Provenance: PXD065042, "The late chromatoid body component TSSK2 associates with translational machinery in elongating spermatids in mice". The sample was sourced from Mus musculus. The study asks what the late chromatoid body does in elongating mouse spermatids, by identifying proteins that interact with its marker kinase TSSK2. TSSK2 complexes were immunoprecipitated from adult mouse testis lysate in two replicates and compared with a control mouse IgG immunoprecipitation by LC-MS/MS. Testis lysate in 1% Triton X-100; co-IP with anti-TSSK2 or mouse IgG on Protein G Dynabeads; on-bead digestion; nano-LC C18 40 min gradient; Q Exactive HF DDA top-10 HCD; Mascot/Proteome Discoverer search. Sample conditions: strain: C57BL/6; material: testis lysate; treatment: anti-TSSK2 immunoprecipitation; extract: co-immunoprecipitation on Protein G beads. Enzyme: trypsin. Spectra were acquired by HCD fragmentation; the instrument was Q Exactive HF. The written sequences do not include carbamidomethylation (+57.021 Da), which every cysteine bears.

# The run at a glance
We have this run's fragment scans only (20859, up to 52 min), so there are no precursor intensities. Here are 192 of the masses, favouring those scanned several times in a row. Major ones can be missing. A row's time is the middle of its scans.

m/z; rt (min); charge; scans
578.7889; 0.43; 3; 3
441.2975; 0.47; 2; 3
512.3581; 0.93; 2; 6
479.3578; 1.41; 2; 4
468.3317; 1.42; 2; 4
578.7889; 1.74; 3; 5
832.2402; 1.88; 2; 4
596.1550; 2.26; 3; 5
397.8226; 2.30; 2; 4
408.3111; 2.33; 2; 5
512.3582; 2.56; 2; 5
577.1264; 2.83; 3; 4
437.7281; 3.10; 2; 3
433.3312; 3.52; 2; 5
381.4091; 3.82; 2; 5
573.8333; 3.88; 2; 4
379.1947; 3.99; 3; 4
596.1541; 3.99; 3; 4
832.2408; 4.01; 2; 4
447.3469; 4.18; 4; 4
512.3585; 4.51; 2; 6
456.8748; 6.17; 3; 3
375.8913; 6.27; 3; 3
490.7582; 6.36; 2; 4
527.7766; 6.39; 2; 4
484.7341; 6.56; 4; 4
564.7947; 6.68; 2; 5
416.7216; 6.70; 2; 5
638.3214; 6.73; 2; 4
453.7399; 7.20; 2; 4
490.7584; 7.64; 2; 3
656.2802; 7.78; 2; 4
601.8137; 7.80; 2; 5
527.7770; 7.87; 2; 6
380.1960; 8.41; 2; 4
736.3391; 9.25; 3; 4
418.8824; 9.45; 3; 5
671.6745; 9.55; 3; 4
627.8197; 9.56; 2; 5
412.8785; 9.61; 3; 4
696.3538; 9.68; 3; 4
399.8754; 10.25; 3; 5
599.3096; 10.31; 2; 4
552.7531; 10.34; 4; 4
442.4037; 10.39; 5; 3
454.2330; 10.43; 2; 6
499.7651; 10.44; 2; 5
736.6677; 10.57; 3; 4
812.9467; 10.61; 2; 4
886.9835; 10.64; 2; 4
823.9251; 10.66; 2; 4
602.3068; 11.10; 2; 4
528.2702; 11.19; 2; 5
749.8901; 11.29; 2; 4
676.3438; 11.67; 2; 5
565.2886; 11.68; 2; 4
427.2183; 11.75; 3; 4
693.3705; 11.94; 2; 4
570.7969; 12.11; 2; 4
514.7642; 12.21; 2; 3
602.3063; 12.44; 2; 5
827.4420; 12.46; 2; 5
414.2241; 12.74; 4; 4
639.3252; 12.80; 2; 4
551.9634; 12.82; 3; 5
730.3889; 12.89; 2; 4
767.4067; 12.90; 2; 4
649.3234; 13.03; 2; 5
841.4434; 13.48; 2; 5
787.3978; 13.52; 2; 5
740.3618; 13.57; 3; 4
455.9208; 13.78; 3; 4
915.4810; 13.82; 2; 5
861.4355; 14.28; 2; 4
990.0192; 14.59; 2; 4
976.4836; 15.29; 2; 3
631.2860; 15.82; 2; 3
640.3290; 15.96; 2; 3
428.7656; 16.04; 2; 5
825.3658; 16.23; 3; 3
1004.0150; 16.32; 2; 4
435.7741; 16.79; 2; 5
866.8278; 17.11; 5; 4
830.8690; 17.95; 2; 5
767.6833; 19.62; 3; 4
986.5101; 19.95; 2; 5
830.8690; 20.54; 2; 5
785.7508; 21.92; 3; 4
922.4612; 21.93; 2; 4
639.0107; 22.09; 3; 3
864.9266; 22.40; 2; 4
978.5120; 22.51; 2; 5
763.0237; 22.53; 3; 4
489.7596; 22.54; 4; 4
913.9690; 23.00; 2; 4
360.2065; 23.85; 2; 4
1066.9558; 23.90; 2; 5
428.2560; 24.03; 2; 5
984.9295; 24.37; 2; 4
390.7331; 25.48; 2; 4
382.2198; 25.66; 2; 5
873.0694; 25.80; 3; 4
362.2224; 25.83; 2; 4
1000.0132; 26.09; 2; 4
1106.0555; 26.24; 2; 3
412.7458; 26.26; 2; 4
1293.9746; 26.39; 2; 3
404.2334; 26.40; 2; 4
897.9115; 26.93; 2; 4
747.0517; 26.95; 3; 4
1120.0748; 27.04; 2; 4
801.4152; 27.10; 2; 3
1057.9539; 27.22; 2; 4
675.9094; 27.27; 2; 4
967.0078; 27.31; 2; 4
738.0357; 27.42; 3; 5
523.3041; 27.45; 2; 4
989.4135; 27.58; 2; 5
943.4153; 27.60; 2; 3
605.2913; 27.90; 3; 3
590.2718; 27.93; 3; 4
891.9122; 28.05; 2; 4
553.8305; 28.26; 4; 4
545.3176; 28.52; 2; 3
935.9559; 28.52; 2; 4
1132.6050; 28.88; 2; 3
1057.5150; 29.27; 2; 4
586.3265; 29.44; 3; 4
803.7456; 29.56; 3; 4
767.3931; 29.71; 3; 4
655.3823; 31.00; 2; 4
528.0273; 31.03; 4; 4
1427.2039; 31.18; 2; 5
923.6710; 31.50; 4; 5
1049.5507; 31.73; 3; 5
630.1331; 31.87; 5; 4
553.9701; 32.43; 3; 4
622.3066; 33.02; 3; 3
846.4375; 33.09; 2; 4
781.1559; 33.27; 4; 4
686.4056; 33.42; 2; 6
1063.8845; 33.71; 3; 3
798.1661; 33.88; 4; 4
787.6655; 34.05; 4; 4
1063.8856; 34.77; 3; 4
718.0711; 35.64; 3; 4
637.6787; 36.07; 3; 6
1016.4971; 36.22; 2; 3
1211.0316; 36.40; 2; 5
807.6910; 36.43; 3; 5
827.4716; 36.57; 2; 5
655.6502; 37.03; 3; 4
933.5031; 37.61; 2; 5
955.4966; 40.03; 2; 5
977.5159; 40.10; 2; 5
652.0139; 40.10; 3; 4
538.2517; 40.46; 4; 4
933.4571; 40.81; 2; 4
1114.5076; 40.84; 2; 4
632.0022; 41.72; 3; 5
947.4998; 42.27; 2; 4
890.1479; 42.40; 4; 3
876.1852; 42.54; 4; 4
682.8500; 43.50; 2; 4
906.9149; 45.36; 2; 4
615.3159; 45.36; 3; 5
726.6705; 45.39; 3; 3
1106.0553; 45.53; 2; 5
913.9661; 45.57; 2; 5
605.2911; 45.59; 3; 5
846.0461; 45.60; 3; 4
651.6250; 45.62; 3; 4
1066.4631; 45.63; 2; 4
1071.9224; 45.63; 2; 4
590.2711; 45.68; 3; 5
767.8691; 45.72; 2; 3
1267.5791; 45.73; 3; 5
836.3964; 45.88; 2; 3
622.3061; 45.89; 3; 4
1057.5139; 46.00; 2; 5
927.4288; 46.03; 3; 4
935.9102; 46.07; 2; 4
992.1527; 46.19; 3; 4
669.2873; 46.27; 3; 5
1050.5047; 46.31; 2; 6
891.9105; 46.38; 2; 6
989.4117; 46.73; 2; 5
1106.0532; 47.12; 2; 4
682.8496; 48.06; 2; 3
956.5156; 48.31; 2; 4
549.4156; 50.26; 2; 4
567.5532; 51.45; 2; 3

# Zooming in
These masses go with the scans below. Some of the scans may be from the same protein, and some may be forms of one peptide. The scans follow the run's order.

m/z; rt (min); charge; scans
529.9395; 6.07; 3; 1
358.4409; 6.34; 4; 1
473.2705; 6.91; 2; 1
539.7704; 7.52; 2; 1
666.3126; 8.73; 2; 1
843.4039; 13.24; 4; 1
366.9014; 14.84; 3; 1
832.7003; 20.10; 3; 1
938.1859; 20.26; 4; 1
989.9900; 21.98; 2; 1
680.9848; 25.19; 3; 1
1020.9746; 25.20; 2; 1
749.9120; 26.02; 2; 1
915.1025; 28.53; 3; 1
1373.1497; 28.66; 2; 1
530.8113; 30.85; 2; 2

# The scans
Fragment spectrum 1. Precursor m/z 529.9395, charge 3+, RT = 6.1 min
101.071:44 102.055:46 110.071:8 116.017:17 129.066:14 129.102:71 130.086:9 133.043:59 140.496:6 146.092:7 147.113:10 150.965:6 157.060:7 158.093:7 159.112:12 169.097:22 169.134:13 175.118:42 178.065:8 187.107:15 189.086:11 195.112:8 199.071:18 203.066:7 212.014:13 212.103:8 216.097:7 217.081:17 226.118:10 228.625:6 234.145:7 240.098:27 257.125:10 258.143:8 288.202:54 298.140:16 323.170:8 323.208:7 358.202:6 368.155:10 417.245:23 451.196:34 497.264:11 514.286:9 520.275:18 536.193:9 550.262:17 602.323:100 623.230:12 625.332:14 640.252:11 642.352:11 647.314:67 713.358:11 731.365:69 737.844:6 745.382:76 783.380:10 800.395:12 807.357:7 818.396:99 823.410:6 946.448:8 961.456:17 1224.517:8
Call: KKEQQQSEANELR (firm)
Peak identities: 101.071: imm. Q | 102.055: imm. E | 129.102: b2 2+ | 158.093: y1-NH3 | 175.118: y1 | 288.202: y2 | 417.245: y3 | 497.264: b4-NH3 | 602.323: y5 | 625.332: b5-NH3 | 642.352: b5 | 713.358: y6-H2O | 731.365: y6 | 818.396: y7 | 946.448: y8

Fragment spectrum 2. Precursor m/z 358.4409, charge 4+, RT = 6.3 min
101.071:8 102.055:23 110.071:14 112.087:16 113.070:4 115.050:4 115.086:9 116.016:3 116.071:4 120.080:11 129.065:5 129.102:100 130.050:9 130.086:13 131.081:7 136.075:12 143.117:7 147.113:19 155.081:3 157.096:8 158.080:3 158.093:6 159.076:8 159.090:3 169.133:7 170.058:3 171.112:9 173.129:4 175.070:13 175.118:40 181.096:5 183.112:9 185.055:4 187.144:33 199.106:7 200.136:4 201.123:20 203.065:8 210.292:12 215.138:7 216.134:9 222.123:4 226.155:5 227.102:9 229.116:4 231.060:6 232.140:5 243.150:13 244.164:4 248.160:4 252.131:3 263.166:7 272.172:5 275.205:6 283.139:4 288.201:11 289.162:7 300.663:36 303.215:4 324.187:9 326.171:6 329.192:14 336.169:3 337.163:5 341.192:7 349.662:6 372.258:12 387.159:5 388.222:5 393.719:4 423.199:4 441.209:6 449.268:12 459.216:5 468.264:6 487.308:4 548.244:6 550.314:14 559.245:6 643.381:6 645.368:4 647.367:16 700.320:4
Call: DSKQPEVPTSSKK (good)
Peak identities: 101.071: imm. Q | 102.055: imm. E | 129.102: y1-H2O | 130.086: y1-NH3 | 147.113: y1 | 175.070: a2 | 185.055: b2-H2O | 203.065: b2 | 216.134: y4-H2O 2+ | 275.205: y2 | 324.187: y6 2+ | 441.209: b4-H2O | 449.268: y4 | 459.216: b4 | 550.314: y5 | 647.367: y6

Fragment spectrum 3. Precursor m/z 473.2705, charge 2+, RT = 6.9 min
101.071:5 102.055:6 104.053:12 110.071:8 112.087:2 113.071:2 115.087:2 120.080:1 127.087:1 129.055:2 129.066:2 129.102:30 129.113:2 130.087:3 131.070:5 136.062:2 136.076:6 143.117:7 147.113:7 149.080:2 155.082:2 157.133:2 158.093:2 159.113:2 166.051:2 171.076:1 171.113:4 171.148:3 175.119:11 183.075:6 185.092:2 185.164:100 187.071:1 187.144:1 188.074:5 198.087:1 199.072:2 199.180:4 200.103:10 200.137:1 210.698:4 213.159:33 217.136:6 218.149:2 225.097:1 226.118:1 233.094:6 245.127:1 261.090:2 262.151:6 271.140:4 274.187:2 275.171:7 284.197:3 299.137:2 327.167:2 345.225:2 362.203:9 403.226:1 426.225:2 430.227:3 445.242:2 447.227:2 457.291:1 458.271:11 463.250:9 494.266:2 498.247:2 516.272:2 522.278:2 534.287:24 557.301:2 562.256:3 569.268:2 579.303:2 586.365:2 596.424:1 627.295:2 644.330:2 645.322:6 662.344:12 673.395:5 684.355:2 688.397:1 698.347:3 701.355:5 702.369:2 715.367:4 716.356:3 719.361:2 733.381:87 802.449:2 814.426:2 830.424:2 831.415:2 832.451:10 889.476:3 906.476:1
Call: LVAQATSGAK (firm)
Peak identities: 101.071: imm. Q | 129.066: int. GA | 129.102: y1-H2O | 130.087: y1-NH3 | 143.117: int. VA-CO | 147.113: y1 | 171.113: int. VA | 185.164: a2 | 200.103: int. AQ | 200.137: y2-H2O | 213.159: b2 | 218.149: y2 | 271.140: int. AQA | 275.171: y3 | 284.197: b3 | 362.203: y4 | 445.242: y5-H2O | 463.250: y5 | 516.272: y6-H2O | 534.287: y6 | 644.330: y7-H2O | 645.322: y7-NH3 | 662.344: y7 | 715.367: y8-H2O | 716.356: y8-NH3 | 733.381: y8 | 832.451: y9
Likely also present: MENGPSESKPVSR (3+), giving 175.119: y1 | 261.090: b2 | 262.151: y2 | 458.271: y4 | 586.365: y5 | 673.395: y6 | 889.476: y8

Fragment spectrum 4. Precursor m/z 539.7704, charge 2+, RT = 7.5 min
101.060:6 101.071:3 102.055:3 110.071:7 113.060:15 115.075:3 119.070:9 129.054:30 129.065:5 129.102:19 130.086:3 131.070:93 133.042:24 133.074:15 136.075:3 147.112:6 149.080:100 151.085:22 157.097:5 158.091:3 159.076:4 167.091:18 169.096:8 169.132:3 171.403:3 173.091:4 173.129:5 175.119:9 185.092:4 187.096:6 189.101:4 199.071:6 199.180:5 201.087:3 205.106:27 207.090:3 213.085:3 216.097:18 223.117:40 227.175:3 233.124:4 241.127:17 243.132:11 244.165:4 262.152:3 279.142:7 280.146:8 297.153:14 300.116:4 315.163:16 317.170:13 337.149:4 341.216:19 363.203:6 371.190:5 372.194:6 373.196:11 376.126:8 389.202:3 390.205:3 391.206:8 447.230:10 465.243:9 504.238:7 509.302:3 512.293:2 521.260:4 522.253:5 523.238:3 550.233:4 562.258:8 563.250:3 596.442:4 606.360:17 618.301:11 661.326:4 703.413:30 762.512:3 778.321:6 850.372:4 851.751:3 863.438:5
Call: TNCPPPAPPK (good)
Peak identities: 129.102: y1-H2O | 130.086: y1-NH3 | 133.042: imm. C(cam) | 147.112: y1 | 199.071: b2-NH3 | 216.097: b2 | 244.165: y2 | 341.216: y3 | 376.126: b3 | 509.302: y5 | 606.360: y6 | 703.413: y7 | 863.438: y8

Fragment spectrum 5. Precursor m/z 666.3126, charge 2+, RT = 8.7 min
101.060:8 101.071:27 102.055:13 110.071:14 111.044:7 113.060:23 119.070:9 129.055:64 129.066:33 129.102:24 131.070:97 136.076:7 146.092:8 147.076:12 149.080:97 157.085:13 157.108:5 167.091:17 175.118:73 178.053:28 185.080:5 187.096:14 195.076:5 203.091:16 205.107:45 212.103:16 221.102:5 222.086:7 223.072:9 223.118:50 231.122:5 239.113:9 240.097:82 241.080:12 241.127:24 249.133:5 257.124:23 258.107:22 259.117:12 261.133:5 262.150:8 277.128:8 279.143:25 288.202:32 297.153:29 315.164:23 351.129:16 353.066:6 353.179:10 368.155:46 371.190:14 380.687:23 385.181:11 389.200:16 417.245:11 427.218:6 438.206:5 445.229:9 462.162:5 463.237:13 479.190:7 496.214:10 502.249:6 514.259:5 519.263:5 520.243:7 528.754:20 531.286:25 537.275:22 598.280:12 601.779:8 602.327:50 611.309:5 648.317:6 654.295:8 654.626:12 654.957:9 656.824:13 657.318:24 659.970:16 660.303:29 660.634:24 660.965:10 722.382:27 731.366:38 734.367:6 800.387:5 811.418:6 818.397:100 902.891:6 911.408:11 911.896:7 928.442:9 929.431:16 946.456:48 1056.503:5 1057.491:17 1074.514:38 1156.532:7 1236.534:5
Compared with scan 1, the neutral mass is about 256.19 Da lighter. The peaks in common include scan 1's y1, y2, y3, y5, y6, y7 and y8.
Call: EQQQSEANELR (firm)
Peak identities: 101.071: imm. Q | 102.055: a1 | 157.108: y1-H2O | 175.118: y1 | 240.097: b2-H2O | 241.080: b2-NH3 | 258.107: b2 | 288.202: y2 | 368.155: b3-H2O | 385.181: int. QQQ | 417.245: y3 | 496.214: b4-H2O | 514.259: y4-NH3 | 528.754: y9-H2O 2+ | 531.286: y4 | 602.327: y5 | 731.366: y6 | 800.387: y7-H2O | 818.397: y7 | 928.442: y8-H2O | 929.431: y8-NH3 | 946.456: y8 | 1056.503: y9-H2O | 1057.491: y9-NH3 | 1074.514: y9

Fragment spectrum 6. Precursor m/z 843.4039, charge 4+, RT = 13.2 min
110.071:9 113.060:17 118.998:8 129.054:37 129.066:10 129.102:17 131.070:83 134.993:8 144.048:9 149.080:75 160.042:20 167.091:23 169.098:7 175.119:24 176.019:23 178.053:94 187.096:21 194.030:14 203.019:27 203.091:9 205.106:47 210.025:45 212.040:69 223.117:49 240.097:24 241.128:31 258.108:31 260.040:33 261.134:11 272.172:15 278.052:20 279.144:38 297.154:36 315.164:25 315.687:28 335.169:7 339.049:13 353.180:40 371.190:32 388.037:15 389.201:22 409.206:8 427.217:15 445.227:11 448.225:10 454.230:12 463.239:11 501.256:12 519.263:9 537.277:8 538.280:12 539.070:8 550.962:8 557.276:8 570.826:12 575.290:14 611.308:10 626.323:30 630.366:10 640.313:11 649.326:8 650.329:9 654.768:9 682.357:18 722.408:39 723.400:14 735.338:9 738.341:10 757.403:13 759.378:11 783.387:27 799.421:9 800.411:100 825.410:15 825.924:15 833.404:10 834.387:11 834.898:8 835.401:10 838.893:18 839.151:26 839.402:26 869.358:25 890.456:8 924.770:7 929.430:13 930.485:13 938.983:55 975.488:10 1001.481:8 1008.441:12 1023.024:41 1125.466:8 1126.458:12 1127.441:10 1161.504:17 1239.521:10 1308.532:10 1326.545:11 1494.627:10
Call: EQLTEHNGTDNSPAPEHNQEVGLKDGRIER (good)
Peak identities: 110.071: imm. H | 175.119: y1 | 240.097: b2-H2O | 258.108: b2 | 315.687: y5 2+ | 353.180: b3-H2O | 371.190: b3 | 454.230: b4-H2O | 550.962: y14 3+ | 626.323: y16 3+ | 630.366: y5 | 654.768: b12-H2O 2+ | 682.357: y18 3+ | 738.341: b6 | 757.403: y13 2+ | 825.924: y14 2+ | 838.893: precursor-H2O 4+ | 839.151: precursor-NH3 4+ | 839.402: precursor-NH3 4+ iso1 | 890.456: y15 2+ | 938.983: y16 2+ | 1023.024: y18 2+ | 1125.466: b10 | 1239.521: b11 | 1308.532: b12-H2O | 1326.545: b12 | 1494.627: b14

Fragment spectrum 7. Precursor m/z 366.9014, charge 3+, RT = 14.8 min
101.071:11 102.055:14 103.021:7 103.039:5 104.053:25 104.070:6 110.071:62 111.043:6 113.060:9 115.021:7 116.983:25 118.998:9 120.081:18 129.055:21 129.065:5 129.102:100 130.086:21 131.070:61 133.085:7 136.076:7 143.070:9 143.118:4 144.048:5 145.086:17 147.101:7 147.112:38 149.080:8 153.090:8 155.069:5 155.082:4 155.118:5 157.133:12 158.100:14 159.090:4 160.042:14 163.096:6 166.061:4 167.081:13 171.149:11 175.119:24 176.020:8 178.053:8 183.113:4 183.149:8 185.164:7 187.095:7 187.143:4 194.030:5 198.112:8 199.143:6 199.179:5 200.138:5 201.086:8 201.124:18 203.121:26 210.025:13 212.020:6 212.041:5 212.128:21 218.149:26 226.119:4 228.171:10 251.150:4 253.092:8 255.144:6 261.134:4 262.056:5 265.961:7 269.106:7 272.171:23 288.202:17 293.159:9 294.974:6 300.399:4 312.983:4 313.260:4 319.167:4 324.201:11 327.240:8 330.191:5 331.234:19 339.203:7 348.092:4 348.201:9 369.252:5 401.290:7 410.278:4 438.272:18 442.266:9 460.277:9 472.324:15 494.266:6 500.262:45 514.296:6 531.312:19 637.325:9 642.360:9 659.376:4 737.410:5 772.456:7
Call: VKVLQAELAK (firm)
Peak identities: 101.071: imm. Q | 102.055: imm. E | 129.102: y1-H2O | 130.086: y1-NH3 | 147.112: y1 | 155.118: b3-H2O 2+ | 200.138: y2-H2O | 201.124: y2-NH3 | 218.149: y2 | 228.171: b2 | 327.240: b3 | 330.191: y6 2+ | 331.234: y3 | 442.266: y4-H2O | 460.277: y4 | 514.296: y5-NH3 | 531.312: y5 | 659.376: y6 | 772.456: y7

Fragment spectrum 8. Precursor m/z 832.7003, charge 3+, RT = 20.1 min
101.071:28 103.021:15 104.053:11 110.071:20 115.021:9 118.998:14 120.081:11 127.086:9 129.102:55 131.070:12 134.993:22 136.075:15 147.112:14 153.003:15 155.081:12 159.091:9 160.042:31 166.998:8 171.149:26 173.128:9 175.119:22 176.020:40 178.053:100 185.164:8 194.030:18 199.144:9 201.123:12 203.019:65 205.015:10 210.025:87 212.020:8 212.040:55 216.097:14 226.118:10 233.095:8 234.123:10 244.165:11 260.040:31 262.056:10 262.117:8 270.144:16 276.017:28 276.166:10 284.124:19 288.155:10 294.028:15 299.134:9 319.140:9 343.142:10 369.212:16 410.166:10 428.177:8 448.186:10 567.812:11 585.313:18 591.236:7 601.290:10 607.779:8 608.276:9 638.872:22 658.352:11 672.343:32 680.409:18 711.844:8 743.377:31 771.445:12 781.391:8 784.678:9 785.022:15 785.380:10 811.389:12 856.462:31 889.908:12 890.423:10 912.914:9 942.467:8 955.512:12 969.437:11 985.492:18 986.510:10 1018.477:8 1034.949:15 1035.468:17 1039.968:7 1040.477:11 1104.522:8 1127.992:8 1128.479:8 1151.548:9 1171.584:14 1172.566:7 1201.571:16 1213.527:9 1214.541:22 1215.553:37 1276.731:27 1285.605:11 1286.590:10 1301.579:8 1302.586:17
Call: SGPGEMNSDAQHNWELASGAQGPR (firm)
Peak identities: 101.071: imm. Q | 104.053: imm. M | 110.071: imm. H | 159.091: imm. W | 175.119: y1 | 299.134: b4 | 410.166: b5-H2O | 428.177: b5 | 585.313: y6 | 672.343: y7 | 711.844: y13 2+ | 743.377: y8 | 784.678: y22 3+ | 811.389: y15 2+ | 856.462: y9 | 969.437: y18 2+ | 985.492: y10 | 1034.949: y19 2+ | 1127.992: y21 2+ | 1171.584: y11 | 1285.605: y12

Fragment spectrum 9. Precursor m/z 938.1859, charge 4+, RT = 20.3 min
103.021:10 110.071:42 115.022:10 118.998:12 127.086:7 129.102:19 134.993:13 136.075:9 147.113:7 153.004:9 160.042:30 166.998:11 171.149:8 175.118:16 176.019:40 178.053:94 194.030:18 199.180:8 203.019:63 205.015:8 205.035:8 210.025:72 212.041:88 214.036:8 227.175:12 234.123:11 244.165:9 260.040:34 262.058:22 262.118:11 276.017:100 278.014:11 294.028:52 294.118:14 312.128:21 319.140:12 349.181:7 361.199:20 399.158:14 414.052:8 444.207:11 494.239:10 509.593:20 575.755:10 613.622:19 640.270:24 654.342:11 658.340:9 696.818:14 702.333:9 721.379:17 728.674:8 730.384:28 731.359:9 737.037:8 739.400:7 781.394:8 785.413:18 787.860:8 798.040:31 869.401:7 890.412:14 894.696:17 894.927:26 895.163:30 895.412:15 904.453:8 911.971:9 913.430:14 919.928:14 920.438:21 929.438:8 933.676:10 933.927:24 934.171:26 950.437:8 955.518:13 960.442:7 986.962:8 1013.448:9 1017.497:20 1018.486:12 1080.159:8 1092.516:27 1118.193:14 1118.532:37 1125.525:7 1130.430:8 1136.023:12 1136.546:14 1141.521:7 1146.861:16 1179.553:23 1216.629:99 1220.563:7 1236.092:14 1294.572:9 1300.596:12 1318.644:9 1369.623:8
Call: SSHSICNVQHELSSPNPAQKESREENWQEWR (good)
Peak identities: 110.071: imm. H | 175.118: y1 | 294.118: b3-H2O | 312.128: b3 | 361.199: y2 | 399.158: b4 | 494.239: b5-H2O | 575.755: b10 2+ | 640.270: b11 2+ | 696.818: b12 2+ | 728.674: y17 3+ | 929.438: y14-H2O 2+ | 933.676: precursor-H2O 4+ | 933.927: precursor-NH3 4+ | 934.171: precursor-NH3 4+ iso1 | 986.962: y15 2+ | 1013.448: b9 | 1080.159: y26 3+ | 1092.516: y17 2+ | 1136.023: y18 2+ | 1146.861: y28 3+ | 1179.553: y19 2+ | 1236.092: y20 2+ | 1300.596: y21 2+

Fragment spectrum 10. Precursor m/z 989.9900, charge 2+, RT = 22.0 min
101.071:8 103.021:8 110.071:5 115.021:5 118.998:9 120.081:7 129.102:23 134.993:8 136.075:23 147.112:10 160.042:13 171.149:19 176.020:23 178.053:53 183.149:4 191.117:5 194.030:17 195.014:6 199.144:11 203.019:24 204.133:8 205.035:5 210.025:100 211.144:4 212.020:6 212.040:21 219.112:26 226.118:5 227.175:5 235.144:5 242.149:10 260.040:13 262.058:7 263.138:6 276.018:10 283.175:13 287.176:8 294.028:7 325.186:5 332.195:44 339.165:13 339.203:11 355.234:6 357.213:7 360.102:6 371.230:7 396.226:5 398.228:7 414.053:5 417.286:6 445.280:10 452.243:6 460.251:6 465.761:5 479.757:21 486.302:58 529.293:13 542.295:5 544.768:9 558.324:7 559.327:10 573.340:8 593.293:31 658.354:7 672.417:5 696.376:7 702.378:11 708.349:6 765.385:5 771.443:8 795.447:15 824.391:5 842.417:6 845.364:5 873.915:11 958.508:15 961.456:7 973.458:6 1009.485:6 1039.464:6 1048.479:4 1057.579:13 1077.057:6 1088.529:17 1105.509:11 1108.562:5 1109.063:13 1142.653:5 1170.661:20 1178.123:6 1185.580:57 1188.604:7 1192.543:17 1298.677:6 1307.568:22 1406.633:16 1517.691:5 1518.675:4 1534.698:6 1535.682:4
Call: FALLQVDSGSGSDSEPGKGK (firm)
Peak identities: 101.071: imm. Q | 120.081: imm. F | 129.102: y1-H2O | 147.112: y1 | 191.117: a2 | 204.133: y2 | 219.112: b2 | 283.175: int. PGK | 332.195: b3 | 355.234: int. LLQ | 417.286: a4 | 445.280: b4 | 486.302: y5 | 573.340: b5 | 702.378: y7 | 824.391: y17 2+ | 961.456: y10 | 1048.479: y11 | 1105.509: y12 | 1192.543: y13 | 1307.568: y14 | 1406.633: y15 | 1534.698: y16

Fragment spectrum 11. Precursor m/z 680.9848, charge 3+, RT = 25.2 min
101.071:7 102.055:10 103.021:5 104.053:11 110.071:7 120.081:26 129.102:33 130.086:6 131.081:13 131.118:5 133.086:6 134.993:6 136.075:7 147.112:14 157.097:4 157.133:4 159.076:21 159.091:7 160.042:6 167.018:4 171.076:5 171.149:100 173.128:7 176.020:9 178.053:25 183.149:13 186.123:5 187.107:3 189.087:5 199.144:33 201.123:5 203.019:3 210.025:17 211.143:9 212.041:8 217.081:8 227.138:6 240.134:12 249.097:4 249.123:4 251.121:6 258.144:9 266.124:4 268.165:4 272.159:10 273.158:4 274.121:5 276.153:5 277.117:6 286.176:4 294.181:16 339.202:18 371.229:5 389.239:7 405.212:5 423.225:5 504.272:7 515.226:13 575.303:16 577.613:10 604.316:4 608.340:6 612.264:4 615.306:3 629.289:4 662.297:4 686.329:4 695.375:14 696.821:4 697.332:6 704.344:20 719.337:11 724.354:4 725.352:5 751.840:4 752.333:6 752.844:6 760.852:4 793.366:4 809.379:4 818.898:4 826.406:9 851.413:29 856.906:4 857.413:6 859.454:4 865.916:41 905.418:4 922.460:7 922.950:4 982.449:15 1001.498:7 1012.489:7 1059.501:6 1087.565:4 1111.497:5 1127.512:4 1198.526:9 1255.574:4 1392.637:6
Call: QKDEQLTSEMFEADLEK (firm)
Peak identities: 101.071: a1 | 102.055: imm. E | 104.053: imm. M | 120.081: b2-H2O 2+ | 129.102: y1-H2O | 130.086: y1-NH3 | 147.112: y1 | 240.134: b2-NH3 | 251.121: b4 2+ | 258.144: y2-H2O | 276.153: y2 | 371.229: y3-H2O | 389.239: y3 | 504.272: y4 | 575.303: y5 | 612.264: b5-NH3 | 629.289: b5 | 686.329: y6-H2O | 704.344: y6 | 724.354: b6-H2O | 725.352: b6-NH3 | 851.413: y7 | 982.449: y8 | 1059.501: b9 | 1111.497: y9 | 1198.526: y10

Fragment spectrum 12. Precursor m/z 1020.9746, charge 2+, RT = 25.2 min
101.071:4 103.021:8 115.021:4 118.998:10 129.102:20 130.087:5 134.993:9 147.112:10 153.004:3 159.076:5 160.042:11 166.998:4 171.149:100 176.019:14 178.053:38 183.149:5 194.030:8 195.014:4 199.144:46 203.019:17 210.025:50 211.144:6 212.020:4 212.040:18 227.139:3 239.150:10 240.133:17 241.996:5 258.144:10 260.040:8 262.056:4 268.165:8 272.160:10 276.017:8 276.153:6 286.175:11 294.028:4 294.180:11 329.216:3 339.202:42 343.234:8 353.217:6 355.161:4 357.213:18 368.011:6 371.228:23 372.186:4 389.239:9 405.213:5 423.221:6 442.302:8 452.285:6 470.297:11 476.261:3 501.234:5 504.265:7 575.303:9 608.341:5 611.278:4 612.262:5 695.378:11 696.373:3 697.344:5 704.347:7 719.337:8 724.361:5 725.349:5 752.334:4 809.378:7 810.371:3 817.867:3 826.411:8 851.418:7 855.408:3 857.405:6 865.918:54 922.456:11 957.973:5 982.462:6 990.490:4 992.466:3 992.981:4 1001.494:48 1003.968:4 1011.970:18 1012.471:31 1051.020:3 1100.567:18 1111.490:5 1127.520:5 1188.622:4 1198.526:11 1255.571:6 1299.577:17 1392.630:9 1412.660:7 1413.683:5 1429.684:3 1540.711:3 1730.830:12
The same neutral mass as scan 11, at another charge and at about the same time. The peaks in common include scan 11's y3, y4, y5, y6, y7, y8, y9 and y10.
Call: QKDEQLTSEMFEADLEK (firm)
Peak identities: 101.071: a1 | 129.102: y1-H2O | 130.087: y1-NH3 | 147.112: y1 | 239.150: b2-H2O | 240.133: b2-NH3 | 258.144: y2-H2O | 276.153: y2 | 355.161: b3-NH3 | 371.228: y3-H2O | 372.186: b3 | 389.239: y3 | 501.234: b4 | 504.265: y4 | 575.303: y5 | 611.278: b5-H2O | 612.262: b5-NH3 | 704.347: y6 | 724.361: b6-H2O | 725.349: b6-NH3 | 817.867: b14-H2O 2+ | 851.418: y7 | 982.462: y8 | 1011.970: precursor-H2O 2+ | 1012.471: precursor-NH3 2+ | 1111.490: y9 | 1198.526: y10 | 1299.577: y11 | 1412.660: y12 | 1540.711: y13

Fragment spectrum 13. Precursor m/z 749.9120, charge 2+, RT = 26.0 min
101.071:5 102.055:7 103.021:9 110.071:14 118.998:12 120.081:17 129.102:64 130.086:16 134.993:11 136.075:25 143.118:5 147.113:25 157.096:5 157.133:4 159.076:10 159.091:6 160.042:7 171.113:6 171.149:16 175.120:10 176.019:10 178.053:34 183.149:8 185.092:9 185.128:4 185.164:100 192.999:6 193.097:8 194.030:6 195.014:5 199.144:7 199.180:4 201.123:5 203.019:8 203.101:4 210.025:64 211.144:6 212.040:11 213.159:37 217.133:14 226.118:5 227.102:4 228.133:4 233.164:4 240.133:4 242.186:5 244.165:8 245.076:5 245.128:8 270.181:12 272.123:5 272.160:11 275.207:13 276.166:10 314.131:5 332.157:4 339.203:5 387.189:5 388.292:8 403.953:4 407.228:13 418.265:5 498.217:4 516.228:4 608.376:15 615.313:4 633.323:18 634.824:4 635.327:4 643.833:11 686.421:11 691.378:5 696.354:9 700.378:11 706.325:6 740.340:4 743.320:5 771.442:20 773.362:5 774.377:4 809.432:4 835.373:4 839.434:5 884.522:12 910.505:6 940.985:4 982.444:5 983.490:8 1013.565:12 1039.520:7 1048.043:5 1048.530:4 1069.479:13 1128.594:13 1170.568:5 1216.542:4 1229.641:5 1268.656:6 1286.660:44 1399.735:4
Call: VLGTDELYGYLKK (firm)
Peak identities: 102.055: imm. E | 129.102: y1-H2O | 130.086: y1-NH3 | 136.075: imm. Y | 147.113: y1 | 185.164: a2 | 213.159: b2 | 242.186: a3 | 270.181: b3 | 272.160: int. LGT | 275.207: y2 | 387.189: int. LGTD | 388.292: y3 | 608.376: y5 | 634.824: y11-H2O 2+ | 635.327: y11-H2O 2+ iso1 | 643.833: y11 2+ | 700.378: y12 2+ | 771.442: y6 | 884.522: y7 | 1013.565: y8 | 1128.594: y9 | 1229.641: y10 | 1268.656: y11-H2O | 1286.660: y11 | 1399.735: y12

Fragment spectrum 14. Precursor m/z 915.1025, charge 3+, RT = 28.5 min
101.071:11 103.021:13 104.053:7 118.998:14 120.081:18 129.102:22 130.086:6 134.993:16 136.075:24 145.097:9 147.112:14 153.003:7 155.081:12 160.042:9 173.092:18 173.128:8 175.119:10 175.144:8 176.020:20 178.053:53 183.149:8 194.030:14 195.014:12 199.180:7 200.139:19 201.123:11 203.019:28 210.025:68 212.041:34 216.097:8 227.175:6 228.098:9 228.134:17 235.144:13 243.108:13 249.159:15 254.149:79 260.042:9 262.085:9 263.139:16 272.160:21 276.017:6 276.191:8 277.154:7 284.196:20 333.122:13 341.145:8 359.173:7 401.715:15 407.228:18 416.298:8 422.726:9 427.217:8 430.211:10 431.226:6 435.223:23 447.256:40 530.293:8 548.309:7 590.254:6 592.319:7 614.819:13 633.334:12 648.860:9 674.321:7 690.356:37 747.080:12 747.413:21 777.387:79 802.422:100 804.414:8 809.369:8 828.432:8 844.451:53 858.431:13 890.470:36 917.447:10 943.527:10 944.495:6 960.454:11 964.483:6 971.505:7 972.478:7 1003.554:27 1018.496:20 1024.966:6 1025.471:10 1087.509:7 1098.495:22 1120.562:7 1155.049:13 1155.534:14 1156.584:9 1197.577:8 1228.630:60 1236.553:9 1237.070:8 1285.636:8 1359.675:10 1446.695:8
Call: ATVYIFENQACSMPITDPCELRK (firm)
Peak identities: 101.071: imm. Q | 104.053: imm. M | 120.081: imm. F | 129.102: y1-H2O | 130.086: y1-NH3 | 136.075: imm. Y | 145.097: a2 | 147.112: y1 | 155.081: b2-H2O | 173.092: b2 | 200.139: y3-NH3 2+ | 254.149: b3-H2O | 272.160: b3 | 401.715: y6 2+ | 407.228: a4 | 416.298: y3 | 427.217: int. PITD | 435.223: b4 | 530.293: b5-H2O | 548.309: b5 | 614.819: y10 2+ | 802.422: y6 | 917.447: y7 | 1018.496: y8 | 1024.966: y17 2+ | 1025.471: y17 2+ iso1 | 1098.495: y18 2+ | 1155.049: y19 2+ | 1228.630: y10 | 1359.675: y11 | 1446.695: y12

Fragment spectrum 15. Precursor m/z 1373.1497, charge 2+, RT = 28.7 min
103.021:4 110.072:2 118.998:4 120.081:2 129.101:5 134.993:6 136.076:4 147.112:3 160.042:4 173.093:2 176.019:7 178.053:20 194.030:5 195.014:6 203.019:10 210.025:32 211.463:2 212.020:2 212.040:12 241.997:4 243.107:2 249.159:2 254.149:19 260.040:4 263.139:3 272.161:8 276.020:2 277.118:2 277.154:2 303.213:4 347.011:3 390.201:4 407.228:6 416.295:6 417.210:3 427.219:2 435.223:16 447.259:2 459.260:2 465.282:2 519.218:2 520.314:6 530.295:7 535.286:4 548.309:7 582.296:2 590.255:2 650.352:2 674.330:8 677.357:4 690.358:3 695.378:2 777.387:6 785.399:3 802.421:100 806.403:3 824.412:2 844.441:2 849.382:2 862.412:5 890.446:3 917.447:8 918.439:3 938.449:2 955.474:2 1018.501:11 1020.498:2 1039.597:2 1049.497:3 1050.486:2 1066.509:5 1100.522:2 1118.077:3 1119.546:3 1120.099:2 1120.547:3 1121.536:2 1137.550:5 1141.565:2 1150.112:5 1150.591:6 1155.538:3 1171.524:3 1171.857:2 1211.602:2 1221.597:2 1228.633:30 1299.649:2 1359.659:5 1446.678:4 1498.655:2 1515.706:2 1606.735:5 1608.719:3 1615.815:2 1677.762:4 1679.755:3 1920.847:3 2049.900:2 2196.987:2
Call: ATVYIFENQACSMPITDPCELRK with an M+2 precursor (firm)
Peak identities: 120.081: imm. F | 129.101: y1-H2O | 136.076: imm. Y | 147.112: y1 | 173.093: b2 | 243.107: int. NQ | 249.159: int. YI-CO | 254.149: b3-H2O | 263.139: int. VY | 272.161: b3 | 277.118: int. FE | 277.154: int. YI | 303.213: y2 | 390.201: int. IFE | 407.228: a4 | 416.295: y3 | 417.210: b4-H2O | 427.219: int. PITD | 435.223: b4 | 519.218: int. FENQ | 520.314: a5 | 530.295: b5-H2O | 548.309: b5 | 677.357: b6-H2O | 695.378: b6 | 785.399: y6-NH3 | 802.421: y6 | 806.403: b7-H2O | 824.412: b7 | 917.447: y7 | 938.449: b8 | 1018.501: y8 | 1049.497: b9-NH3 | 1066.509: b9 | 1119.546: b10-H2O | 1120.547: b10-NH3 | 1137.550: b10 | 1211.602: y10-NH3 | 1228.633: y10 | 1359.659: y11 | 1498.655: b13-NH3 | 1606.735: y13 | 1677.762: y14

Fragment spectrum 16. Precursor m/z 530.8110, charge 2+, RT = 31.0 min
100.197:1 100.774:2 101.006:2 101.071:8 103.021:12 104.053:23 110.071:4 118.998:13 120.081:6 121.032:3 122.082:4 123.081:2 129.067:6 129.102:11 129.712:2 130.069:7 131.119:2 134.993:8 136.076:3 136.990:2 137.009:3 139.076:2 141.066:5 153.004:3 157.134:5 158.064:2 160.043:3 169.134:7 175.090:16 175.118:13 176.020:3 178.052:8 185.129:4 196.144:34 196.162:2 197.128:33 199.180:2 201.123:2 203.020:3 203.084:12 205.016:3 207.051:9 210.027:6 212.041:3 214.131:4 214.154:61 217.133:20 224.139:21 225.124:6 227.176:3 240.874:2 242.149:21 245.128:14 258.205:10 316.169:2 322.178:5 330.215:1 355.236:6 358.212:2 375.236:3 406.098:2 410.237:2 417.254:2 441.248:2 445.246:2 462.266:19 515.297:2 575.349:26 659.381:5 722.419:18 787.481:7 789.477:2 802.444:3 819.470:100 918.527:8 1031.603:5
Call: QLPFLSSLR (firm)
Peak identities: 101.071: a1 | 120.081: imm. F | 175.118: y1 | 201.123: int. LS | 214.154: a2 | 217.133: int. PF-CO | 224.139: b2-H2O | 225.124: b2-NH3 | 242.149: b2 | 245.128: int. PF | 322.178: b3-NH3 | 358.212: y3-NH3 | 375.236: y3 | 410.237: y7 2+ | 445.246: int. PFLS | 462.266: y4 | 575.349: y5 | 722.419: y6 | 802.444: y7-NH3 | 819.470: y7

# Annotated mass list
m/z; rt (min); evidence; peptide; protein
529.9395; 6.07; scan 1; KKEQQQSEANELR; Gkap1
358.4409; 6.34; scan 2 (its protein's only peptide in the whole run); DSKQPEVPTSSKK; Efcab5 (rests on one peptide)
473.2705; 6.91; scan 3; LVAQATSGAK; Spata20
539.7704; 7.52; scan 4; TNCPPPAPPK; Spata20
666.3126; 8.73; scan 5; EQQQSEANELR; Gkap1
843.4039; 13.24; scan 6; EQLTEHNGTDNSPAPEHNQEVGLKDGRIER; Gkap1
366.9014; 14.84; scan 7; VKVLQAELAK; Gkap1
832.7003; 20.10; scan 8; SGPGEMNSDAQHNWELASGAQGPR; Pask
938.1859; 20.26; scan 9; SSHSICNVQHELSSPNPAQKESREENWQEWR; Gkap1
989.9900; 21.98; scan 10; FALLQVDSGSGSDSEPGKGK; Gkap1
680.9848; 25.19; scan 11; QKDEQLTSEMFEADLEK; Gkap1
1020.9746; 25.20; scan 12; QKDEQLTSEMFEADLEK; Gkap1
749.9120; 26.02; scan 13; VLGTDELYGYLKK; Csnk2a2
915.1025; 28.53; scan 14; ATVYIFENQACSMPITDPCELRK; Spata20
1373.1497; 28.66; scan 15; ATVYIFENQACSMPITDPCELRK with an M+2 precursor; Spata20
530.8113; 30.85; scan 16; QLPFLSSLR; Spata20

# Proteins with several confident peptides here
- Scans 1, 5, 6, 7, 9, 10, 11 and 12: 7 peptides of G kinase-anchoring protein 1 (Gkap1, Q9JMB0). These scans cover residues 16-35, 62-74, 85-132, 228-257 and 340-349 of its 366 residues.
- Scans 3, 4, 14, 15 and 16: 4 peptides of Spermatogenesis-associated protein 20 (Spata20, Q80YT5). These scans cover residues 55-64, 532-541, 750-758 and 764-786 of its 790 residues.